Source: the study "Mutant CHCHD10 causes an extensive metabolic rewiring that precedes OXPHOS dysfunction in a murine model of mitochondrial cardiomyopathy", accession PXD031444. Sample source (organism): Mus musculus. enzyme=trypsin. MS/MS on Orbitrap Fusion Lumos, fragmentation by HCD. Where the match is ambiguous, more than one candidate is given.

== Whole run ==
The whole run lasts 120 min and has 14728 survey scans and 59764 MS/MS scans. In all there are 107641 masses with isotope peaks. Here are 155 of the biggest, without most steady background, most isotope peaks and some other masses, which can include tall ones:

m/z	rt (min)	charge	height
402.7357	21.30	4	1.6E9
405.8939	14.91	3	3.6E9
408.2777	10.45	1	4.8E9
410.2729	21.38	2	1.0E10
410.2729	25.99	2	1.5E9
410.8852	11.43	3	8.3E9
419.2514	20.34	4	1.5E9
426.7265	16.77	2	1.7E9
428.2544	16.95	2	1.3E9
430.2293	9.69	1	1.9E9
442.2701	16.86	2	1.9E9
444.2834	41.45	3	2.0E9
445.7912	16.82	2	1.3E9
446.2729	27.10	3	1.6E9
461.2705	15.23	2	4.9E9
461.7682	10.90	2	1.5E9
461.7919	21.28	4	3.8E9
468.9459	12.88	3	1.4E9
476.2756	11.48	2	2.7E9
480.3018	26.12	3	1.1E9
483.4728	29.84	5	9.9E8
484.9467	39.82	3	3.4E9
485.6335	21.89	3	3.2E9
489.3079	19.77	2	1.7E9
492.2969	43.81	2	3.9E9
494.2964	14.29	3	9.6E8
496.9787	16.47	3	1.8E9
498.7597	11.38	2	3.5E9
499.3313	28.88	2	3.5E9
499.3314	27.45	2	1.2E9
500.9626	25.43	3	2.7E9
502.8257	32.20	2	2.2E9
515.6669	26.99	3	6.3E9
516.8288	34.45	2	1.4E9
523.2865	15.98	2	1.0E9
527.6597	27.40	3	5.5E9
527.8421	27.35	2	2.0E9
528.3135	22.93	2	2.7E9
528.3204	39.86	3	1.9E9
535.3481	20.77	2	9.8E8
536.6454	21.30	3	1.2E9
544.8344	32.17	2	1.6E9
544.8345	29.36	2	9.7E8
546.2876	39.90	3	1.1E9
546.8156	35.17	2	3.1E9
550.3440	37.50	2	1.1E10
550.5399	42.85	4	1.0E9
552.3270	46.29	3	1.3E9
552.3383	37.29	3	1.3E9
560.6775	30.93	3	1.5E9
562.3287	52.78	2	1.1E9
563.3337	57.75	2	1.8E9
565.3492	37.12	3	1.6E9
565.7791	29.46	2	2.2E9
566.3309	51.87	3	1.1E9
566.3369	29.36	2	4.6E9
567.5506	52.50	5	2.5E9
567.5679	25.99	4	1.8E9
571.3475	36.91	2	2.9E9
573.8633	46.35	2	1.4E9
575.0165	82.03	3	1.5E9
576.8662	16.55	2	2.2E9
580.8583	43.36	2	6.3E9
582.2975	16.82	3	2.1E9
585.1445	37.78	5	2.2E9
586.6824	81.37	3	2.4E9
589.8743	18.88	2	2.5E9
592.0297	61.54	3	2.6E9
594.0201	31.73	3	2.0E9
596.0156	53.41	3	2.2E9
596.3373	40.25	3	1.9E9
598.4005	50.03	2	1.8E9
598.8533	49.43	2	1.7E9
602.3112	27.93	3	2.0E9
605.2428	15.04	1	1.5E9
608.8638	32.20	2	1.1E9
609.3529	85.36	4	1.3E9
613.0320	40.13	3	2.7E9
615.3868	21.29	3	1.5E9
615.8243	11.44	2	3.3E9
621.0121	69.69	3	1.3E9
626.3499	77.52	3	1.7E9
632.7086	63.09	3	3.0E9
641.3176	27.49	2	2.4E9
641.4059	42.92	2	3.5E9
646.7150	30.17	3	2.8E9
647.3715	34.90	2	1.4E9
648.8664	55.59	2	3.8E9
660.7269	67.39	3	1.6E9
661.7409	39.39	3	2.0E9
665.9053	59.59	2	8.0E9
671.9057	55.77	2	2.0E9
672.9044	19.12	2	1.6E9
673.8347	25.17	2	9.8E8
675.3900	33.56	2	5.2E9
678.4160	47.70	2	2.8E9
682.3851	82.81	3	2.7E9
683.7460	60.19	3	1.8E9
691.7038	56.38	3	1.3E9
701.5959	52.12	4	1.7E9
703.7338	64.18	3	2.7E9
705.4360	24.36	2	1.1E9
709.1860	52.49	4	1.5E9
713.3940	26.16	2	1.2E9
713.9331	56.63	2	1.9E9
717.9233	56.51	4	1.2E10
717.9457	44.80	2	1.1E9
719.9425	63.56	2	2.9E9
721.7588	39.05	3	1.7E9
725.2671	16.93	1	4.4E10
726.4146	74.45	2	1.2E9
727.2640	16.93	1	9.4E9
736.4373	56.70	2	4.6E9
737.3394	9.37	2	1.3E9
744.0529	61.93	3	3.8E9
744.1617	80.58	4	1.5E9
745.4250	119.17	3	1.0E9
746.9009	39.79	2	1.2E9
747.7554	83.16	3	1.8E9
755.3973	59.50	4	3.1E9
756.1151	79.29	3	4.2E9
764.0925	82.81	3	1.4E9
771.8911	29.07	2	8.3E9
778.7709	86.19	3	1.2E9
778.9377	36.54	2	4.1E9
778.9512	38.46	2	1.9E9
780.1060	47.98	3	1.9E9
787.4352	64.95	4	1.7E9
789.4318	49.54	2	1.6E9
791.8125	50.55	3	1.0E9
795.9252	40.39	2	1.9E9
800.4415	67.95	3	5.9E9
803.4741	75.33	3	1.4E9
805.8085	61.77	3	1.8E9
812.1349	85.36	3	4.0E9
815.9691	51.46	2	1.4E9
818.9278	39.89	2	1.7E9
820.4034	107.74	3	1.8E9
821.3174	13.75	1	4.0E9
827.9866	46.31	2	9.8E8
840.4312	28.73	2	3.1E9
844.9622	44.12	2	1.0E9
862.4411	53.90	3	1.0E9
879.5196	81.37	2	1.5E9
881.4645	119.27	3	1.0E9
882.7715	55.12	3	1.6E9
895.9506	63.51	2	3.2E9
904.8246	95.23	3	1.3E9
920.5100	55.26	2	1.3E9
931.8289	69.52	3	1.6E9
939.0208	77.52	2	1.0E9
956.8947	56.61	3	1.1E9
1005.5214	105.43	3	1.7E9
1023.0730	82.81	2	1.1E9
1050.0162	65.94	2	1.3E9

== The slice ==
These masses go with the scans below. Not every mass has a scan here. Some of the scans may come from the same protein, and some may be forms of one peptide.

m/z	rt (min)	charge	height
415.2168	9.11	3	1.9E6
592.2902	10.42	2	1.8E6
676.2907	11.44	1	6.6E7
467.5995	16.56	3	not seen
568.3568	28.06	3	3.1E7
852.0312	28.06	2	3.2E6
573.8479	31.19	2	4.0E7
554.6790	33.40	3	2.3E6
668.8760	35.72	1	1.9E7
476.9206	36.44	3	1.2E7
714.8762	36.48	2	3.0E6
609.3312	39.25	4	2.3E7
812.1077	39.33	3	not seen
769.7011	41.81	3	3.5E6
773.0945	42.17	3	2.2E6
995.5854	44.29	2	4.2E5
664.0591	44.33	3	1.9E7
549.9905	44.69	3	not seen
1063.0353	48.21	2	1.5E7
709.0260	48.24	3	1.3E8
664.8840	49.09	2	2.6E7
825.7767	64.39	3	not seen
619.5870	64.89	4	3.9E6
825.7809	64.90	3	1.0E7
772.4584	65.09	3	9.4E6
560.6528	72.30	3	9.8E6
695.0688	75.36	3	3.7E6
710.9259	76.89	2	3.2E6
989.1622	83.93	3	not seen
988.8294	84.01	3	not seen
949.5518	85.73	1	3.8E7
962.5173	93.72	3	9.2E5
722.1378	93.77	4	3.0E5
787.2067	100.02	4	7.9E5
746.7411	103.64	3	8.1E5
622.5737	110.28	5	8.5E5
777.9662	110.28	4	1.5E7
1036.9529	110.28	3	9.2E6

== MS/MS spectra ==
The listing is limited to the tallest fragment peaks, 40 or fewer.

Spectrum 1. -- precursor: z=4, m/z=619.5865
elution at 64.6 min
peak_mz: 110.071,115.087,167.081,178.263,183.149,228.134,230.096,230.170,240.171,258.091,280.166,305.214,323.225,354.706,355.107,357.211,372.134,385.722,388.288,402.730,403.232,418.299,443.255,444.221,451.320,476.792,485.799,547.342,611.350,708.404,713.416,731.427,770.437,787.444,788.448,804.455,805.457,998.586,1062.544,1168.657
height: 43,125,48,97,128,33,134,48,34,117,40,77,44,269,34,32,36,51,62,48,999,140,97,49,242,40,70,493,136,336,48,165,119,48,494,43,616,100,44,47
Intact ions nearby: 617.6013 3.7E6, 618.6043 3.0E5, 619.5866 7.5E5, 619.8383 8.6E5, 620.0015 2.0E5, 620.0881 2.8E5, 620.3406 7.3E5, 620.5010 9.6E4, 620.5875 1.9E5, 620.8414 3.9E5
Peak labels: y1 at 451.320; y2 at 611.350; y3 at 708.404; y3^2 at 354.706; y4 at 805.457; y4^2 at 403.232; y6 at 1062.544; b1 at 418.299; b2 at 547.342; b4 at 731.427; b5 at 788.448; b7 at 998.586; y4-18 at 787.444; b4-18 at 713.416; b5-18 at 770.437; b9-18 at 1168.657; internal IN at 228.134; internal PC[Carbamidomethyl]-28 at 230.096; internal PC[Carbamidomethyl] at 258.091; internal NPC[Carbamidomethyl] at 372.134; intact tag at 305.214
Candidates, best first:
1) [TMTpro]-LEPSGPISTINPC[Carbamidomethyl]PPC[Carbamidomethyl]K[TMTpro]: firm

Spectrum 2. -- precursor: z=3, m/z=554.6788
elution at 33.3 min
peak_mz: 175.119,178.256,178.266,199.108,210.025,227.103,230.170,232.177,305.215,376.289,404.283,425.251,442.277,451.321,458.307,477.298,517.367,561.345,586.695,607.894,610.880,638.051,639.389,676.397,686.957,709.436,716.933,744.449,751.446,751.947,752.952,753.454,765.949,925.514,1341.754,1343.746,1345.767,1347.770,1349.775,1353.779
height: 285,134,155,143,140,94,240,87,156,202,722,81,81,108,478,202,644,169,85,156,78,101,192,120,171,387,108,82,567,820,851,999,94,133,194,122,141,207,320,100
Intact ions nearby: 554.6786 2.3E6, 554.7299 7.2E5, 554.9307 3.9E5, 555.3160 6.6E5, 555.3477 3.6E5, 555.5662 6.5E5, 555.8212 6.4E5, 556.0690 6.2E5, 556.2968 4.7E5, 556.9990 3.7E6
Peak labels: y1 at 175.119; y4 at 442.277; y7 at 709.436; y9 at 925.514; b3^2 at 477.298; b5^2 at 561.345; b6^2 at 610.880; b7^2 at 639.389; y4-17 at 425.251; intact tag at 305.215
Candidates, best first:
1) [TMTpro]-K[TMTpro]SEPAVGPLR: firm

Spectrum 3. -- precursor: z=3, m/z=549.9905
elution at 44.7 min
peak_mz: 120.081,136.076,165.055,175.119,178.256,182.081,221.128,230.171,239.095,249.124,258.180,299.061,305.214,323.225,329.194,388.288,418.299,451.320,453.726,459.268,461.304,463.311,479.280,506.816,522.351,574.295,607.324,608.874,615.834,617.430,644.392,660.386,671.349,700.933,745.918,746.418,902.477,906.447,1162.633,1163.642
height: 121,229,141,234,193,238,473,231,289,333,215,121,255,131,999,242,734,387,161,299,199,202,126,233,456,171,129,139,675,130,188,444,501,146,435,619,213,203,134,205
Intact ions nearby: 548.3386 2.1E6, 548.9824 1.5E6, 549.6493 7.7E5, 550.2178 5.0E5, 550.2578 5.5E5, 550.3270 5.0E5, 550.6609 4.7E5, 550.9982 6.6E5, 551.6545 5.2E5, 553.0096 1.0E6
Peak labels: y1 at 175.119; y3 at 329.194; y11^2 at 615.834; b1 at 418.299; b9^2 at 660.386; y8-17 at 906.447; y8-17^2 at 453.726; y11-17^2 at 607.324; intact tag at 305.214
Candidates, best first:
1) [TMTpro]-LPPLPPREDGPR: good

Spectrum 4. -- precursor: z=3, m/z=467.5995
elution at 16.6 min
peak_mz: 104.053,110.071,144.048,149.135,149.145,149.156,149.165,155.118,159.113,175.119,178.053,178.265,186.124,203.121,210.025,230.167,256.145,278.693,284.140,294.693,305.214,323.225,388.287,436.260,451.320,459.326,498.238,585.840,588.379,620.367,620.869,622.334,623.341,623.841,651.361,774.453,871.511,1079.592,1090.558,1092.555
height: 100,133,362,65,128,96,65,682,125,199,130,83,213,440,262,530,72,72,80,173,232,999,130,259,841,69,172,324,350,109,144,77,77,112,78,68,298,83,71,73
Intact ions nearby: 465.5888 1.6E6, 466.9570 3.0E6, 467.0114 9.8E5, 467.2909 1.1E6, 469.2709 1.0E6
Peak labels: -
Candidates, best first: not identified

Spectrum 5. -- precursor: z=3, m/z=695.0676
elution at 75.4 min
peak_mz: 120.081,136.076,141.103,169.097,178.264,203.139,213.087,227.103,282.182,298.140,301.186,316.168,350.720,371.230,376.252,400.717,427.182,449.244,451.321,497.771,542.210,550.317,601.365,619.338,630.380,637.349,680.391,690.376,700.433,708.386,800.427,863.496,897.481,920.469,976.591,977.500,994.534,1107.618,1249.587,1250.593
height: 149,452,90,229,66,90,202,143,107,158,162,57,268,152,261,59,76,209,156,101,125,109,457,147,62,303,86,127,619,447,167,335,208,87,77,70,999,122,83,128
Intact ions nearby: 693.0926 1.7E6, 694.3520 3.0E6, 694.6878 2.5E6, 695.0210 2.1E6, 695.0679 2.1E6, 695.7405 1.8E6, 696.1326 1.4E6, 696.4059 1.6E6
Peak labels: y7 at 800.427; y7^2 at 400.717; y8 at 897.481; y8^2 at 449.244; y9 at 994.534; y9^2 at 497.771; y10 at 1107.618; b1 at 376.252; b3 at 601.365; b4 at 700.433; b5 at 863.496; y9-17 at 977.500; internal PA-28 at 141.103; internal PA at 169.097; internal PAE at 298.140; imm(Y) at 136.076
Candidates, best first:
1) [TMTpro]-APQVYILPPPAEQLSR: firm

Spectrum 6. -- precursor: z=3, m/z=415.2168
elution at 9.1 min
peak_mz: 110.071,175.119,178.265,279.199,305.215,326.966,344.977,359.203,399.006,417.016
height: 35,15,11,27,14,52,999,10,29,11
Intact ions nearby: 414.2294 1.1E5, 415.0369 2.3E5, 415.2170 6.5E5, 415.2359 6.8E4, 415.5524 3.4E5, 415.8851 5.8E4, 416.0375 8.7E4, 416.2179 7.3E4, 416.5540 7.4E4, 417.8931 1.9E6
Peak labels: y1 at 175.119; y3 at 359.203; imm(H) at 110.071; intact tag at 305.215
Candidates, best first:
1) [TMTpro]-AQDHESPR: good

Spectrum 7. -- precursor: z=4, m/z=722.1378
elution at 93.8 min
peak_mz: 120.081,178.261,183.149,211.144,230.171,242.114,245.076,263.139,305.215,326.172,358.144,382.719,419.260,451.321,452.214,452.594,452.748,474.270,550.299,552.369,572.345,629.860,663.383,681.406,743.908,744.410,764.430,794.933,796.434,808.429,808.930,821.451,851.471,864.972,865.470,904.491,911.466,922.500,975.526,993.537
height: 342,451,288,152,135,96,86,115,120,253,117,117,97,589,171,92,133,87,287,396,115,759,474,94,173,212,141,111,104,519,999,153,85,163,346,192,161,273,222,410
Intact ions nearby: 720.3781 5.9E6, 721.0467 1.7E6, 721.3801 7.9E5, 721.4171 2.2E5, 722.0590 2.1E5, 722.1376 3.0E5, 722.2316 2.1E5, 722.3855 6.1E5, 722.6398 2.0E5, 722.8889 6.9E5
Peak labels: y1 at 451.321; y2 at 552.369; y3 at 681.406; y4 at 796.434; y5 at 911.466; b4^2 at 572.345; b5^2 at 629.860; b7^2 at 743.908; b8^2 at 808.429; b9^2 at 864.972; internal PME at 358.144; imm(F) at 120.081; intact tag at 305.215; b7^2 M+1 at 744.410; b8^2 M+1 at 808.930
Candidates, best first:
1) [TMTpro]-K[TMTpro]FMQDPMEIFVDDETK[TMTpro]: firm

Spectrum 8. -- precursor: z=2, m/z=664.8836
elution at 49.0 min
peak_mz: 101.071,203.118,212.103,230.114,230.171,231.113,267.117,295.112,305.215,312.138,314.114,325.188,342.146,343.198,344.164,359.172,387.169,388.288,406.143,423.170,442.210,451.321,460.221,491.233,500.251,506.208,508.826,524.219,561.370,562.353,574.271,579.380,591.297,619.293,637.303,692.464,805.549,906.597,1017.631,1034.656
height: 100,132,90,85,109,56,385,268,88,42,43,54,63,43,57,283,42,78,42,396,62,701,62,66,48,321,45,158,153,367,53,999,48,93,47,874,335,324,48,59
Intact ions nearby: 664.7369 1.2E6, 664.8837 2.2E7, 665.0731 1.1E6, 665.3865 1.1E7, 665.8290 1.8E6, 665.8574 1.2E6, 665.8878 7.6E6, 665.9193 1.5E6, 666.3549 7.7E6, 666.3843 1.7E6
Peak labels: y1 at 451.321; y2 at 579.380; y3 at 692.464; y4 at 805.549; y5 at 906.597; y6 at 1034.656; b2 at 295.112; b3 at 423.170; b4 at 524.219; b5 at 637.303; y2-18 at 561.370; y2-17 at 562.353; y6-17 at 1017.631; y6-18^2 at 508.826; b2-64 at 231.113; b3-64 at 359.172; b3-17 at 406.143; b4-64 at 460.221; b4-18 at 506.208; b5-18 at 619.293; a2 at 267.117; internal QT-18 at 212.103; internal QT at 230.114; internal QTL-18 at 325.188; internal QTL at 343.198; imm(Q) at 101.071; intact tag at 305.215
Candidates, best first:
1) M[Oxidation]FQTLIQK[TMTpro]: firm

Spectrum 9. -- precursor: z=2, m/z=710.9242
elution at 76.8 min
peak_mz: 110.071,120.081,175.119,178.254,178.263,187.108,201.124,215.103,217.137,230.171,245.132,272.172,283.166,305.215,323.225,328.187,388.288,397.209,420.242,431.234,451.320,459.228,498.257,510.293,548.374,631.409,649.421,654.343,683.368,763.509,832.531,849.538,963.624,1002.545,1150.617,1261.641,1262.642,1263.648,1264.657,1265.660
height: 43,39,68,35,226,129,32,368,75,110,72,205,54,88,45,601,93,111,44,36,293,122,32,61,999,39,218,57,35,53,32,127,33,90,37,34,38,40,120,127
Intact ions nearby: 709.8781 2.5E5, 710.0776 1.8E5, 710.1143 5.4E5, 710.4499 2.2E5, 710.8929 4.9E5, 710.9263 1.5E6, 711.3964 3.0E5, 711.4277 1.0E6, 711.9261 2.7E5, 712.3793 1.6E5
Peak labels: y1 at 451.320; y2 at 548.374; y3 at 649.421; y5 at 849.538; b2 at 215.103; b3 at 328.187; b4 at 459.228; y3-18 at 631.409; a2 at 187.108; a4 at 431.234; internal IS at 201.124; internal LM-28 at 217.137; internal LM at 245.132; intact tag at 305.215
Candidates, best first:
1) DVLMISLTPK[TMTpro]: firm

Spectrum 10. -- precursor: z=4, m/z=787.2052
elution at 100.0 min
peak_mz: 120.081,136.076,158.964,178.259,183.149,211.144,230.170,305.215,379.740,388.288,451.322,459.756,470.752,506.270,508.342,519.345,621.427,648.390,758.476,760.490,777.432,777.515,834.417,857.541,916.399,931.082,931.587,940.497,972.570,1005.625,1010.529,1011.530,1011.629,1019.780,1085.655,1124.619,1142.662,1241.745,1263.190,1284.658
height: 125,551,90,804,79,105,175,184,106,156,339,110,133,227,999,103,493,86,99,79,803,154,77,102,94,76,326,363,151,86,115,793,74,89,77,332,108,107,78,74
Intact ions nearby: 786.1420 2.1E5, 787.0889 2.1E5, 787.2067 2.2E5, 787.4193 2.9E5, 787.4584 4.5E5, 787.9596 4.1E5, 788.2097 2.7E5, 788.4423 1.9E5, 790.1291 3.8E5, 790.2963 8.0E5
Peak labels: y1 at 451.322; y2 at 508.342; y3 at 621.427; y5 at 777.515; y7 at 1005.625; y12^2 at 931.587; b2 at 519.345; b3 at 648.390; b4 at 777.432; b5 at 940.497; b6 at 1011.530; b7 at 1124.619; b8 at 1284.658; b17^2 at 1263.190; y5-17 at 760.490; internal PDLK[TMTpro] at 758.476; internal PDLK[TMTpro]V at 857.541; internal PDLK[TMTpro]VD at 972.570; imm(Y) at 136.076; intact tag at 305.215
Candidates, best first:
1) [TMTpro]-TIEEYAIC[Carbamidomethyl]PDLK[TMTpro]VDLGVLGK[TMTpro]: firm

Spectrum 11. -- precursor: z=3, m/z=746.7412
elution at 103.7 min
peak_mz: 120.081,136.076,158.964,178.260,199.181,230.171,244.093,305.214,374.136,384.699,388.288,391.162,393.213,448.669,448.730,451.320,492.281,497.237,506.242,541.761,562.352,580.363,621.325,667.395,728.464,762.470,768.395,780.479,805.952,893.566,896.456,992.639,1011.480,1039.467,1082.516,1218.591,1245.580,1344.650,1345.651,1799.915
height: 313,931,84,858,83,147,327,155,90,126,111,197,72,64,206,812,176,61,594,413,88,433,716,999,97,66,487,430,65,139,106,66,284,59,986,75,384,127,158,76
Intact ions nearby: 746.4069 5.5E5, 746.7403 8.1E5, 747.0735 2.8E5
Peak labels: -
Candidates, best first: no peptide assigned

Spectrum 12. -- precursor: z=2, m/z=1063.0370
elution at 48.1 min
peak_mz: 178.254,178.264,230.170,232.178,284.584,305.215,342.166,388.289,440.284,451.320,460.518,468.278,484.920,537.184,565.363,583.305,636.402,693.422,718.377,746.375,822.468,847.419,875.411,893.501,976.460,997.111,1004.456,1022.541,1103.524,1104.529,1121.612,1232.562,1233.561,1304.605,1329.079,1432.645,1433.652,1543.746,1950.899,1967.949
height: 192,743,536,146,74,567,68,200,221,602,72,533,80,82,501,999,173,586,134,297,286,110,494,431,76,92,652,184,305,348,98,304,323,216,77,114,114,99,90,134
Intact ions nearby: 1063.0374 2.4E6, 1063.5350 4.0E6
Peak labels: y1 at 451.320; y2 at 565.363; y3 at 636.402; y4 at 693.422; y5 at 822.468; y6 at 893.501; y7 at 1022.541; y8 at 1121.612; b1 at 468.278; b2 at 583.305; b3 at 746.375; b4 at 875.411; b5 at 1004.456; b6 at 1103.524; b7 at 1232.562; b9 at 1432.645; a1 at 440.284; a3 at 718.377; a4 at 847.419; a5 at 976.460; internal DYEE at 537.184; intact tag at 305.215; b6 M+1 at 1104.529; b7 M+1 at 1233.561; b9 M+1 at 1433.652
Candidates, best first:
1) [TMTpro]-YDYEEVEAEGANK[TMTpro]: firm

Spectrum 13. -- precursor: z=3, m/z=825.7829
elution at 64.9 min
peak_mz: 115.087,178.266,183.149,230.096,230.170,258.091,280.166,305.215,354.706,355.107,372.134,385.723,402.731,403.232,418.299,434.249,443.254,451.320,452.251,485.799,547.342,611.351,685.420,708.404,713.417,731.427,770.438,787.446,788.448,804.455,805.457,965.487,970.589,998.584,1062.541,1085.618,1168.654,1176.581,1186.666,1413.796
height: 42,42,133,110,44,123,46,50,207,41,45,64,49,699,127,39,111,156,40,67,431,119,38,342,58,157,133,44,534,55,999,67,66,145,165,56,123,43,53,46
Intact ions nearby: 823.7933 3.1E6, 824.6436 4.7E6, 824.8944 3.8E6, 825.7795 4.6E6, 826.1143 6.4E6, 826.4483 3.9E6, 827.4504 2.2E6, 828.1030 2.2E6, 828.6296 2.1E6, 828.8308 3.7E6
Same neutral mass as scan 1, at another charge and at about the same time. Shared peaks include scan 1's b7, y1, y2, y3, y3^2, y4, y4^2 and y6.
Peak labels: y1 at 451.320; y2 at 611.351; y3 at 708.404; y3^2 at 354.706; y4 at 805.457; y4^2 at 403.232; y5 at 965.487; y6 at 1062.541; y7 at 1176.581; b1 at 418.299; b2 at 547.342; b4 at 731.427; b5 at 788.448; b7 at 998.584; b8 at 1085.618; b9 at 1186.666; b11 at 1413.796; y4-18 at 787.446; b4-18 at 713.417; b5-18 at 770.438; b9-18 at 1168.654; a7 at 970.589; internal PC[Carbamidomethyl]-28 at 230.096; internal PC[Carbamidomethyl] at 258.091; internal NPC[Carbamidomethyl] at 372.134; internal PSGPI at 452.251; intact tag at 305.215
Candidates, best first:
1) [TMTpro]-LEPSGPISTINPC[Carbamidomethyl]PPC[Carbamidomethyl]K[TMTpro]: firm

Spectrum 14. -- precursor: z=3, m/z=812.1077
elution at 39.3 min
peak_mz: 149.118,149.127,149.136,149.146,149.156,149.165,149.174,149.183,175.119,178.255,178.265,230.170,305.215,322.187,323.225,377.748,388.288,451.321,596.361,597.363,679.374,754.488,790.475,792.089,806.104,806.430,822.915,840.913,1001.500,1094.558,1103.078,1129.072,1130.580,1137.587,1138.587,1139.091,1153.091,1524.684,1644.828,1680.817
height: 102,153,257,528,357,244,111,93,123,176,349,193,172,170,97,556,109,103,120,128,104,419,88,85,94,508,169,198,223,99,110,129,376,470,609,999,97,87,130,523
Peak labels: y1 at 451.321; y3 at 754.488; y3^2 at 377.748; y13 at 1644.828; y13^2 at 822.915; b4 at 790.475; b14 at 1680.817; b14^2 at 840.913; precursor-18^3 at 806.104; precursor-17^3 at 806.430; intact tag at 305.215
Candidates, best first:
1) [TMTpro]-SLERPSSSASMAGDFRK[TMTpro]: tentative

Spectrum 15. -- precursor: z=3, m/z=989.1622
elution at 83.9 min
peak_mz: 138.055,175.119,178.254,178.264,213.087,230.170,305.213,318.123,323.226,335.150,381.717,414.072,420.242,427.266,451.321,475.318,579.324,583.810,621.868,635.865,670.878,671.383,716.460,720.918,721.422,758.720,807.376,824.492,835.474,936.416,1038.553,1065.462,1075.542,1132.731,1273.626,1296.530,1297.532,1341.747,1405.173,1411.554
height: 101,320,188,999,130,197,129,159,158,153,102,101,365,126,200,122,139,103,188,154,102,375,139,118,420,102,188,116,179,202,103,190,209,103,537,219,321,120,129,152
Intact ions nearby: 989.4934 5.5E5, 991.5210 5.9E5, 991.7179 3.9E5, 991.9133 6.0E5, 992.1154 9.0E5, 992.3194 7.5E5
Peak labels: y1 at 175.119; y2 at 335.150; y7 at 807.376; y8 at 936.416; y9 at 1065.462; y11 at 1296.530; y12 at 1411.554; b1 at 420.242; b3^2 at 381.717; b7^2 at 579.324; b8^2 at 635.865; b9 at 1341.747; b9^2 at 671.383; b10^2 at 720.918; y2-17 at 318.123; intact tag at 305.213; b10^2 M+1 at 721.422; y11 M+1 at 1297.532
Candidates, best first:
1) [TMTpro]-DWRPALNLAVLDC[Carbamidomethyl]AEETNSAVC[Carbamidomethyl]R at M+1: firm

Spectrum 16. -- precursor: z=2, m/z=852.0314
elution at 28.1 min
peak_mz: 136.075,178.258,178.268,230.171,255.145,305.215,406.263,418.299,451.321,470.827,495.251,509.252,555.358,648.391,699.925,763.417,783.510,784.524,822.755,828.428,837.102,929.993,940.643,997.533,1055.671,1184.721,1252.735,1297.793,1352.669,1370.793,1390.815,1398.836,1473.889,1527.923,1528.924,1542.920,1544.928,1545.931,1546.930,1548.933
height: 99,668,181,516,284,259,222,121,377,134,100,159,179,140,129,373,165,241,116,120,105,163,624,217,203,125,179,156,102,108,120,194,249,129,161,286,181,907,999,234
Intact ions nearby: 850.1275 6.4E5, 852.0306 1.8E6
Peak labels: y1 at 451.321; y3 at 940.643; y4 at 1055.671; y5 at 1184.721; y6 at 1297.793; b1 at 406.263; b3 at 648.391; b4 at 763.417; b6 at 1252.735; intact tag at 305.215
Candidates, best first:
1) [TMTpro]-TLEDGK[TMTpro]K[TMTpro]: firm

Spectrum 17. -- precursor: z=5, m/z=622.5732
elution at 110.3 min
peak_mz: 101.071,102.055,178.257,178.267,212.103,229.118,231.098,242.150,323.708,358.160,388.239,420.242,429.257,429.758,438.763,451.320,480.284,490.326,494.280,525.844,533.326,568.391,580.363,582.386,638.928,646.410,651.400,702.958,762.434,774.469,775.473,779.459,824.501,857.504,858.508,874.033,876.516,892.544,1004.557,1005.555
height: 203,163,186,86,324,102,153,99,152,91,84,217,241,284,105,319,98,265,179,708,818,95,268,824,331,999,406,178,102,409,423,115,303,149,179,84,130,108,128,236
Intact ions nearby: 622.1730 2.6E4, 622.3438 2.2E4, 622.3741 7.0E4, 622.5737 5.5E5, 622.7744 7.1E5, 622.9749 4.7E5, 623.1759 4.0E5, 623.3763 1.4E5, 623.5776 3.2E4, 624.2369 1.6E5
Peak labels: y1 at 451.320; y2 at 580.363; y3 at 651.400; y4 at 779.459; y5 at 892.544; b3^2 at 490.326; b4^2 at 525.844; b5^2 at 582.386; b6^2 at 638.928; b7^2 at 702.958; b10^2 at 824.501; b11^2 at 874.033; y4-17 at 762.434; internal EVE at 358.160; imm(Q) at 101.071; imm(E) at 102.055
Candidates, best first:
1) [TMTpro]-K[TMTpro]LEALLQGGEVEEVILQAEK[TMTpro]: firm

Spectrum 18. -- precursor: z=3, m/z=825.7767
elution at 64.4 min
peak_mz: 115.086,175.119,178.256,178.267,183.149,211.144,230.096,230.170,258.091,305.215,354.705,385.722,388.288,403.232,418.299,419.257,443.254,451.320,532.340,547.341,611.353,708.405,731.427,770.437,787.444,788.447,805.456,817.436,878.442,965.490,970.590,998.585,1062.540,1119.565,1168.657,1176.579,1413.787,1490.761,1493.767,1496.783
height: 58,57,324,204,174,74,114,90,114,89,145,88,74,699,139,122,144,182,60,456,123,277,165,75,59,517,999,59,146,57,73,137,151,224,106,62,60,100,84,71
The same neutral mass as scan 1, in a different charge state and at about the same time. The peaks in common include scan 1's b7, y1, y2, y3, y3^2, y4, y4^2 and y6.
Peak labels: y1 at 451.320; y2 at 611.353; y3 at 708.405; y3^2 at 354.705; y4 at 805.456; y4^2 at 403.232; y5 at 965.490; y6 at 1062.540; y7 at 1176.579; b1 at 418.299; b2 at 547.341; b4 at 731.427; b5 at 788.447; b7 at 998.585; b11 at 1413.787; y4-18 at 787.444; b5-18 at 770.437; b9-18 at 1168.657; a7 at 970.590; internal PI-28 at 183.149; internal PI at 211.144; internal PC[Carbamidomethyl]-28 at 230.096; internal PC[Carbamidomethyl] at 258.091; intact tag at 305.215
Candidates, best first:
1) [TMTpro]-LEPSGPISTINPC[Carbamidomethyl]PPC[Carbamidomethyl]K[TMTpro]: good

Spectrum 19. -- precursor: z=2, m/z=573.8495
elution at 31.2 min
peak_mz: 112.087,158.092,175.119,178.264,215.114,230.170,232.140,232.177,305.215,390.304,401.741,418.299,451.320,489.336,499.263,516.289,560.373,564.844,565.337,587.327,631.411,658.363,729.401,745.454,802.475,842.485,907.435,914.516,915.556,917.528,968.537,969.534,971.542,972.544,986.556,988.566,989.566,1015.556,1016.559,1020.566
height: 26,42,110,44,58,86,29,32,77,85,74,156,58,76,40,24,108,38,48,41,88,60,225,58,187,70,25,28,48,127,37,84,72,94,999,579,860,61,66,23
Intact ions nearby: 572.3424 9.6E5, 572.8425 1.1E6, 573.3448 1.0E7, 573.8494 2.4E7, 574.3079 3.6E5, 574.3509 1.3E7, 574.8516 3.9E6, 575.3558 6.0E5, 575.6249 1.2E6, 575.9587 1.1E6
Peak labels: y1 at 175.119; y2 at 232.140; y5 at 516.289; y6 at 587.327; y7 at 658.363; y8 at 729.401; b1 at 418.299; b2 at 489.336; b3 at 560.373; b4 at 631.411; b5 at 745.454; b6 at 802.475; b7 at 915.556; y1-17 at 158.092; y2-17 at 215.114; y5-17 at 499.263; a1 at 390.304; precursor-18^2 at 564.844; precursor-17^2 at 565.337; imm(R-17) at 112.087; intact tag at 305.215
Candidates, best first:
1) [TMTpro]-IAAANGIGR: firm

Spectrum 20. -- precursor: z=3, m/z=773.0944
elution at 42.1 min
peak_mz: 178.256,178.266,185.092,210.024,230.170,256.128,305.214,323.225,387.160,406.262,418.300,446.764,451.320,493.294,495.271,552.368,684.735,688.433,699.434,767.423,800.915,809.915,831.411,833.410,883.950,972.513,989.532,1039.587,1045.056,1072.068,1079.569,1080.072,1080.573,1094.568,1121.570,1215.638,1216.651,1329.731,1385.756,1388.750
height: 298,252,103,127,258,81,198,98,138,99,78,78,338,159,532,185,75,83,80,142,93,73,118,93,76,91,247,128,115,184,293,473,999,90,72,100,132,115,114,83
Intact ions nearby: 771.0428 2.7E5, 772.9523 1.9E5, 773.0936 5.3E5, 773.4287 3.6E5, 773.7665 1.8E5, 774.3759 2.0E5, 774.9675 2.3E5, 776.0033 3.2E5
Peak labels: y1 at 451.320; y2 at 552.368; y3 at 699.434; b1 at 406.262; b2 at 493.294; b7 at 989.532; b7^2 at 495.271; b14^2 at 809.915; b7-17 at 972.513; b14-18^2 at 800.915; precursor-17^3 at 767.423; intact tag at 305.214
Candidates, best first:
1) [TMTpro]-TSPGRADLPGSSSTFTK[TMTpro]: good

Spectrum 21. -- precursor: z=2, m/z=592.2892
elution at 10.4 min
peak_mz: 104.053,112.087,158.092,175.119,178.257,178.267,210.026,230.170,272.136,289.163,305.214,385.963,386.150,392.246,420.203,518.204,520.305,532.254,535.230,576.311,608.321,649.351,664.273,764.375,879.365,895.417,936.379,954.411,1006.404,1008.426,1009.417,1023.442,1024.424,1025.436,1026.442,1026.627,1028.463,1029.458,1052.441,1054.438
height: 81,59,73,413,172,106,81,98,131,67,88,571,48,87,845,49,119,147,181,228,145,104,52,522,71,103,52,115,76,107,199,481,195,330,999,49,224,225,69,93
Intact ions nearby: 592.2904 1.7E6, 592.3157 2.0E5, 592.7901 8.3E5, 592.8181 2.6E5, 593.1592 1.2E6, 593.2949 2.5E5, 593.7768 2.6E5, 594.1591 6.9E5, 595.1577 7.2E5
Peak labels: y1 at 175.119; y2 at 289.163; y3 at 420.203; y4 at 535.230; y5 at 664.273; b1 at 392.246; b2 at 520.305; b3 at 649.351; b4 at 764.375; b5 at 895.417; y1-17 at 158.092; y2-17 at 272.136; y4-17 at 518.204; imm(M) at 104.053; imm(R-17) at 112.087; intact tag at 305.214
Candidates, best first:
1) [TMTpro]-SQEDMNR: firm

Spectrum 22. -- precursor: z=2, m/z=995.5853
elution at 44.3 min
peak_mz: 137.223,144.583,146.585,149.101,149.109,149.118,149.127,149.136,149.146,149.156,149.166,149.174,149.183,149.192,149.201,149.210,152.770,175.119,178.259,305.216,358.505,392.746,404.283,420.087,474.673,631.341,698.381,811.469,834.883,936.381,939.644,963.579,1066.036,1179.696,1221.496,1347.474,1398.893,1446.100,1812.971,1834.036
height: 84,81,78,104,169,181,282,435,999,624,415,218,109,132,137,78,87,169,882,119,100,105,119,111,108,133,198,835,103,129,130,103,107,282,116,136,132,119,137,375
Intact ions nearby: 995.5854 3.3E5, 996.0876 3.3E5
Peak labels: y1 at 175.119; y6 at 698.381; y7 at 811.469; b1 at 404.283; b5 at 1179.696; intact tag at 305.216
Candidates, best first:
1) [TMTpro]-VNNK[TMTpro]DLPSPIER: good

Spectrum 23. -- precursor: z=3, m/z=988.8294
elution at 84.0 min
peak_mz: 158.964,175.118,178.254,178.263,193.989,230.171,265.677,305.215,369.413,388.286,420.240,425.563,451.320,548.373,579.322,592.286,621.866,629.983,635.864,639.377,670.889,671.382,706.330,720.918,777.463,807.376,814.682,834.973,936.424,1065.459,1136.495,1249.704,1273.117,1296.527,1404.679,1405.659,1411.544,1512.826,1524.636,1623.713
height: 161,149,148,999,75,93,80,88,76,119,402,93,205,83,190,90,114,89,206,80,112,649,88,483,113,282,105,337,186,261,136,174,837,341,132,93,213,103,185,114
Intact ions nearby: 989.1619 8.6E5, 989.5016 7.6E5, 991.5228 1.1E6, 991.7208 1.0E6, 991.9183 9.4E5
Peak labels: y1 at 175.118; y5 at 592.286; y6 at 706.330; y7 at 807.376; y8 at 936.424; y9 at 1065.459; y10 at 1136.495; y11 at 1296.527; y12 at 1411.544; y13 at 1524.636; y14 at 1623.713; y22^2 at 1273.117; b1 at 420.240; b7^2 at 579.322; b8^2 at 635.864; b9^2 at 671.382; b10^2 at 720.918; b11^2 at 777.463; b12^2 at 834.973; intact tag at 305.215
Candidates, best first:
1) [TMTpro]-DWRPALNLAVLDC[Carbamidomethyl]AEETNSAVC[Carbamidomethyl]R: firm

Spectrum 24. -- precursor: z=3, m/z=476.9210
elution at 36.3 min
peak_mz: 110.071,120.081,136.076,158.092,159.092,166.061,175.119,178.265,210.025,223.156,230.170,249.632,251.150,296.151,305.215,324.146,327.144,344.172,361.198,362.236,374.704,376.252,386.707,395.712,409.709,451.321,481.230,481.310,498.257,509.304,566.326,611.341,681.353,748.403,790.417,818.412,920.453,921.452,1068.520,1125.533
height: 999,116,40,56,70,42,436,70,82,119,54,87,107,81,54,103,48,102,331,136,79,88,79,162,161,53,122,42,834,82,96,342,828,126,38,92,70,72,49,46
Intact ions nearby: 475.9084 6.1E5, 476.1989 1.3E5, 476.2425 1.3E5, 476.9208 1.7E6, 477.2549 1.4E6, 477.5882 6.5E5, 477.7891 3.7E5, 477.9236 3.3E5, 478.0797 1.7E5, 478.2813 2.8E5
Peak labels: y1 at 175.119; y2 at 361.198; y3 at 498.257; y3^2 at 249.632; y4 at 611.341; y5 at 748.403; y5^2 at 374.704; y7 at 920.453; b1 at 362.236; b2 at 509.304; b3 at 566.326; b4 at 681.353; b5 at 818.412; b5^2 at 409.709; y1-17 at 158.092; y2-17 at 344.172; y3-17 at 481.230; a2 at 481.310; a5 at 790.417; internal HI-28 at 223.156; internal HI at 251.150; internal HW-28 at 296.151; internal HW at 324.146; imm(H) at 110.071; imm(F) at 120.081; imm(W) at 159.092; intact tag at 305.215; y7 M+1 at 921.452
Candidates, best first:
1) [TMTpro]-GFGDHIHWR: firm

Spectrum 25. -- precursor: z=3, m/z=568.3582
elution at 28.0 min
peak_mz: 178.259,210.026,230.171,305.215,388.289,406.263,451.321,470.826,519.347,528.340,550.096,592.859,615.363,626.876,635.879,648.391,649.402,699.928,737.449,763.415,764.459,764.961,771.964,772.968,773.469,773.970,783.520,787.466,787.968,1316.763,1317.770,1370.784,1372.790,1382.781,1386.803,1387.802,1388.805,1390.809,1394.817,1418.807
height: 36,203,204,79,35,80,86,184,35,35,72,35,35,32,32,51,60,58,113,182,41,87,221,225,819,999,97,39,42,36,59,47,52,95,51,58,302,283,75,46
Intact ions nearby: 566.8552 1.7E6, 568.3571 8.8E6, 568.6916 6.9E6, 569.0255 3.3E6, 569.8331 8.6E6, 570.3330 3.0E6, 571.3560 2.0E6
Same neutral mass as scan 16, at another charge and at about the same time. The peaks in common include that scan's b1, b3, b4 and y1.
Peak labels: y1 at 451.321; y3^2 at 470.826; y4^2 at 528.340; y5^2 at 592.859; y6^2 at 649.402; b1 at 406.263; b2 at 519.347; b3 at 648.391; b4 at 763.415; b6^2 at 626.876; intact tag at 305.215
Candidates, best first:
1) [TMTpro]-TLEDGK[TMTpro]K[TMTpro]: good

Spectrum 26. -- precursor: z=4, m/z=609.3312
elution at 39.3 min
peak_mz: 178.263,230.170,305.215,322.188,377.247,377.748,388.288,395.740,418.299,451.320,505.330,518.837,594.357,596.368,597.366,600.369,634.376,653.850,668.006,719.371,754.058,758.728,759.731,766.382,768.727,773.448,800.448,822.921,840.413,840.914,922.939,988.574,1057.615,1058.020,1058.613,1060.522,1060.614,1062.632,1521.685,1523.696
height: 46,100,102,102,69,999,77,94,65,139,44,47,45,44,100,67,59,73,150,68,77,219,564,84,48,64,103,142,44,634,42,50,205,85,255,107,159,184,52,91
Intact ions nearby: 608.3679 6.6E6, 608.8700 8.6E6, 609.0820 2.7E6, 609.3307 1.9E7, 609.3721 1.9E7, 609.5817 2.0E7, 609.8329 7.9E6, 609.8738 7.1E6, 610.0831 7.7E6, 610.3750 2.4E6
Peak labels: y1 at 451.320; y3^2 at 377.748; y13^2 at 822.921; b2 at 505.330; b3 at 634.376; b4^2 at 395.740; b10^2 at 653.850; b11^2 at 719.371; b14^2 at 840.914; b4-17 at 773.448; intact tag at 305.215
Candidates, best first:
1) [TMTpro]-SLERPSSSASMAGDFRK[TMTpro]: good

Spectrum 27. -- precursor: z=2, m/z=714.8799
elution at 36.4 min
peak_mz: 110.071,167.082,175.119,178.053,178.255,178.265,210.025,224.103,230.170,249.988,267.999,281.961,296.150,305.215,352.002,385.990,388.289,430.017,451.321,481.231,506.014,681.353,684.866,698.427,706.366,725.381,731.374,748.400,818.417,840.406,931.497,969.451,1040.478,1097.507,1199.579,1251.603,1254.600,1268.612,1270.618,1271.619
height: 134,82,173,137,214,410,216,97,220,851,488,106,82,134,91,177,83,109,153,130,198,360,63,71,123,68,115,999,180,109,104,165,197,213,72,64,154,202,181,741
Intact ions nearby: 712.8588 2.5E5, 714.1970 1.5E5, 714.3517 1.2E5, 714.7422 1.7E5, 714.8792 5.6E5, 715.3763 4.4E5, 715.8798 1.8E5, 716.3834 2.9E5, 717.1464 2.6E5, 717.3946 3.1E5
Same neutral mass as scan 24, in a different charge state and at about the same time. Shared peaks include scan 24's b4, b5, y1 and y5.
Peak labels: y1 at 175.119; y5 at 748.400; b4 at 681.353; b5 at 818.417; b6 at 931.497; y3-17 at 481.231; y5-17 at 731.374; precursor-17^2 at 706.366; imm(H) at 110.071; intact tag at 305.215
Candidates, best first:
1) [TMTpro]-GFGDHIHWR: firm

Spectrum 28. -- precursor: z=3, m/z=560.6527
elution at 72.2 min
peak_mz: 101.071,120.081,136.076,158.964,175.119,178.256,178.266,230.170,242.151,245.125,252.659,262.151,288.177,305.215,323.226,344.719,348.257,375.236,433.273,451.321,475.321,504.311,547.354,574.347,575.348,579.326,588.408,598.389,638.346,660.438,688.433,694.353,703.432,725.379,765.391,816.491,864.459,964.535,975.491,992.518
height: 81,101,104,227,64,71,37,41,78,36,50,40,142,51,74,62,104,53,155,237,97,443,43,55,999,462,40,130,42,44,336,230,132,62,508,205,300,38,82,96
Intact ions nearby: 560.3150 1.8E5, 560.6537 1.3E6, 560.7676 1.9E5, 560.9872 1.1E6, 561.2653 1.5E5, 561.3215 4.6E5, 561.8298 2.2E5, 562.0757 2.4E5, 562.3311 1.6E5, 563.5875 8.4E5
Peak labels: y1 at 175.119; y2 at 262.151; y3 at 375.236; y5 at 579.326; y6 at 694.353; y7 at 765.391; y8 at 864.459; y9 at 992.518; b1 at 433.273; b2 at 504.311; b3 at 575.348; b4 at 688.433; b5 at 816.491; y2-17 at 245.125; y9-17 at 975.491; a3 at 547.354; a4 at 660.438; internal LQ at 242.151; imm(Q) at 101.071; imm(F) at 120.081; intact tag at 305.215
Candidates, best first:
1) [TMTpro]-QAALQVADGFISR: firm

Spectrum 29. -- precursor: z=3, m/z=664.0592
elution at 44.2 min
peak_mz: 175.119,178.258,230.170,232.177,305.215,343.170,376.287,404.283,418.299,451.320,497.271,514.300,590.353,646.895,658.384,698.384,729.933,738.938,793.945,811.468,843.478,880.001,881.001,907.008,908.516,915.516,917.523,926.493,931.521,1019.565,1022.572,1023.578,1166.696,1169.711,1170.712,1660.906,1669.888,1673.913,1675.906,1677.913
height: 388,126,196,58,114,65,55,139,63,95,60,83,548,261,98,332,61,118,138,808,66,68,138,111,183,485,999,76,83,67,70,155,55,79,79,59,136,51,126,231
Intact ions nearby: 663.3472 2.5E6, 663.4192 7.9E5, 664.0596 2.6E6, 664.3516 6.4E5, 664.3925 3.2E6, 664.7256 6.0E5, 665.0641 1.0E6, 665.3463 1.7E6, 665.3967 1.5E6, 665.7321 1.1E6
The same neutral mass as scan 22, in a different charge state and at about the same time. The peaks in common include that scan's b1, y1, y6 and y7.
Peak labels: y1 at 175.119; y4 at 514.300; y6 at 698.384; y7 at 811.468; y8 at 926.493; y11^2 at 793.945; b1 at 404.283; b5^2 at 590.353; b6^2 at 646.895; b8^2 at 738.938; y4-17 at 497.271; b8-18^2 at 729.933; a1 at 376.287; precursor-17^3 at 658.384; intact tag at 305.215
Candidates, best first:
1) [TMTpro]-VNNK[TMTpro]DLPSPIER: firm

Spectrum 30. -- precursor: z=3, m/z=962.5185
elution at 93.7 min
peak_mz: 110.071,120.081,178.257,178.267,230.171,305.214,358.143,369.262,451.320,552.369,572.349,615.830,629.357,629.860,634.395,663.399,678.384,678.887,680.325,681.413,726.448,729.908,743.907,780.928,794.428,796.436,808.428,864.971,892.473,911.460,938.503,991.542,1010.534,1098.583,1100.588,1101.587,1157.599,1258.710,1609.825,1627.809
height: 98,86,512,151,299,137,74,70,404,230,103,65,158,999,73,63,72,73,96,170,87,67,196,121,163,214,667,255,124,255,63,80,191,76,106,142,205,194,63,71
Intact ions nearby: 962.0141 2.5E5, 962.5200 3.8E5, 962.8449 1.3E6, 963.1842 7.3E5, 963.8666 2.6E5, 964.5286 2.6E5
Same neutral mass as scan 7, in a different charge state and at about the same time. The peaks in common include scan 7's b7^2, b8^2, b9^2, y1, y2, y3, y4 and y5.
Peak labels: y1 at 451.320; y2 at 552.369; y3 at 681.413; y4 at 796.436; y5 at 911.460; y6 at 1010.534; y7 at 1157.599; y11 at 1627.809; b1^2 at 369.262; b4^2 at 572.349; b5 at 1258.710; b5^2 at 629.860; b6^2 at 678.384; b7^2 at 743.907; b8^2 at 808.428; b9^2 at 864.971; b10^2 at 938.503; y3-18 at 663.399; y11-18 at 1609.825; internal PME at 358.143; imm(F) at 120.081; intact tag at 305.214; b6^2 M+1 at 678.887
Candidates, best first:
1) [TMTpro]-K[TMTpro]FMQDPMEIFVDDETK[TMTpro]: firm

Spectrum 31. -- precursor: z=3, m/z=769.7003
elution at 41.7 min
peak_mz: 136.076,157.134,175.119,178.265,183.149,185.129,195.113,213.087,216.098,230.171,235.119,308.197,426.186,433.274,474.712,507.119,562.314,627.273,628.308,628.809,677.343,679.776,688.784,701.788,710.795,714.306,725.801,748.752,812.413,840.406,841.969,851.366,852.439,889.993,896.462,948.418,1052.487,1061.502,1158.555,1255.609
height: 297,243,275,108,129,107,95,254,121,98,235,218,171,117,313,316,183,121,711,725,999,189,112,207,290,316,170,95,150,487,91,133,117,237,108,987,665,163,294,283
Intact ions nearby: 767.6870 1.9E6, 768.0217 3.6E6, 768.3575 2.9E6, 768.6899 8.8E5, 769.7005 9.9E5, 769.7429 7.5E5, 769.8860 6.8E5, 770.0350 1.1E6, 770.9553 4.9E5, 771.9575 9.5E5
Peak labels: y1 at 175.119; y5 at 627.273; y6 at 714.306; y7 at 851.366; y7^2 at 426.186; y8 at 948.418; y8^2 at 474.712; y9 at 1061.502; y10 at 1158.555; y11 at 1255.609; y11^2 at 628.308; b2 at 433.274; b3 at 562.314; b4 at 677.343; b5 at 840.406; b7 at 1052.487; a5 at 812.413; internal PP at 195.113; internal PD at 213.087; internal PH at 235.119; internal PPL at 308.197; imm(Y) at 136.076; y11^2 M+1 at 628.809
Candidates, best first:
1) [TMTpro]-GAEDYPDPPLPHSYSSDR: firm

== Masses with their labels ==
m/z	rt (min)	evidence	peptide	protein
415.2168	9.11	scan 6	[TMTpro]-AQDHESPR	a variant or close relative of Sorbs2
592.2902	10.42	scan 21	[TMTpro]-SQEDMNR	Zpr1
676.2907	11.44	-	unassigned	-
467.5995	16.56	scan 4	unassigned	-
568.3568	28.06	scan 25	[TMTpro]-TLEDGK[TMTpro]K[TMTpro]	Txndc12
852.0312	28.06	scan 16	[TMTpro]-TLEDGK[TMTpro]K[TMTpro]	Txndc12
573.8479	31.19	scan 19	[TMTpro]-IAAANGIGR	Pgm1
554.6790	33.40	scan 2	[TMTpro]-K[TMTpro]SEPAVGPLR	Sorbs2
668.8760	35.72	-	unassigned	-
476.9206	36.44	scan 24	[TMTpro]-GFGDHIHWR	Txndc12
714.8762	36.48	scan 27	[TMTpro]-GFGDHIHWR	Txndc12
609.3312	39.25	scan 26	[TMTpro]-SLERPSSSASMAGDFRK[TMTpro]	Sorbs2
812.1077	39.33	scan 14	[TMTpro]-SLERPSSSASMAGDFRK[TMTpro] (uncertain)	Sorbs2, if the peptide is right
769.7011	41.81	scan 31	[TMTpro]-GAEDYPDPPLPHSYSSDR	Sorbs2
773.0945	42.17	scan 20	[TMTpro]-TSPGRADLPGSSSTFTK[TMTpro]	Sorbs2
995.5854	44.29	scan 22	[TMTpro]-VNNK[TMTpro]DLPSPIER	MAb 110 heavy chain (A0A0F7QZE4)
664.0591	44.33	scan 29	[TMTpro]-VNNK[TMTpro]DLPSPIER	MAb 110 heavy chain (A0A0F7QZE4)
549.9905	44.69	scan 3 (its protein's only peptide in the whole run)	[TMTpro]-LPPLPPREDGPR	Creg1 (rests on one peptide)
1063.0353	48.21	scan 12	[TMTpro]-YDYEEVEAEGANK[TMTpro]	Pgm1
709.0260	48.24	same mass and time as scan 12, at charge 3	[TMTpro]-YDYEEVEAEGANK[TMTpro]	Pgm1
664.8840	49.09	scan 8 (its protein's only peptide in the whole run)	M[Oxidation]FQTLIQK[TMTpro]	Atp5mj (rests on one peptide)
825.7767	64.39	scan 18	[TMTpro]-LEPSGPISTINPC[Carbamidomethyl]PPC[Carbamidomethyl]K[TMTpro]	MAb 110 heavy chain (A0A0F7QZE4)
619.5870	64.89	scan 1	[TMTpro]-LEPSGPISTINPC[Carbamidomethyl]PPC[Carbamidomethyl]K[TMTpro]	MAb 110 heavy chain (A0A0F7QZE4)
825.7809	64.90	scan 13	[TMTpro]-LEPSGPISTINPC[Carbamidomethyl]PPC[Carbamidomethyl]K[TMTpro]	MAb 110 heavy chain (A0A0F7QZE4)
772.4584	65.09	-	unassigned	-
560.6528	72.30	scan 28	[TMTpro]-QAALQVADGFISR	Capg
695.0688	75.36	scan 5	[TMTpro]-APQVYILPPPAEQLSR	MAb 110 heavy chain (A0A0F7QZE4)
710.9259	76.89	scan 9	DVLMISLTPK[TMTpro]	MAb 110 heavy chain (A0A0F7QZE4)
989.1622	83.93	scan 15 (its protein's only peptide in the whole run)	[TMTpro]-DWRPALNLAVLDC[Carbamidomethyl]AEETNSAVC[Carbamidomethyl]R at M+1	Qsox1 (rests on one peptide)
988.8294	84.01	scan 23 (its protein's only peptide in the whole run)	[TMTpro]-DWRPALNLAVLDC[Carbamidomethyl]AEETNSAVC[Carbamidomethyl]R	Qsox1 (rests on one peptide)
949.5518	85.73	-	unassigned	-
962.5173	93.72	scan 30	[TMTpro]-K[TMTpro]FMQDPMEIFVDDETK[TMTpro]	Ddx39b
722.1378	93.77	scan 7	[TMTpro]-K[TMTpro]FMQDPMEIFVDDETK[TMTpro]	Ddx39b
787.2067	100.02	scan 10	[TMTpro]-TIEEYAIC[Carbamidomethyl]PDLK[TMTpro]VDLGVLGK[TMTpro]	Pgm1
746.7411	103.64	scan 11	unassigned	-
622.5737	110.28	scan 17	[TMTpro]-K[TMTpro]LEALLQGGEVEEVILQAEK[TMTpro]	Ndufa5
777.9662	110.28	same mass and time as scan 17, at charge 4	[TMTpro]-K[TMTpro]LEALLQGGEVEEVILQAEK[TMTpro]	Ndufa5
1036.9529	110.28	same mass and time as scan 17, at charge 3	[TMTpro]-K[TMTpro]LEALLQGGEVEEVILQAEK[TMTpro]	Ndufa5

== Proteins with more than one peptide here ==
- Scans 1, 5, 9, 13, 18, 22 and 29: 4 peptides of MAb 110 heavy chain (HC, A0A0F7QZE4). These scans cover residues 233-249, 274-283, 348-359 and 370-385 of its 472 residues.
- Scans 2, 6, 20, 26 and 31: 5 peptides of Sorbin and SH3 domain-containing protein 2 (Sorbs2, Q3UTJ2) or of its close relatives. Scan 14 may belong here too.
- Scans 10, 12 and 19: 3 peptides of Phosphoglucomutase-1 (Pgm1, Q9D0F9). These scans cover residues 77-85, 153-172 and 428-440 of its 562 residues.
- Scans 16, 24, 25 and 27: 2 peptides of Thioredoxin domain-containing protein 12 (Txndc12, Q9CQU0). These scans cover residues 31-46 of its 170 residues.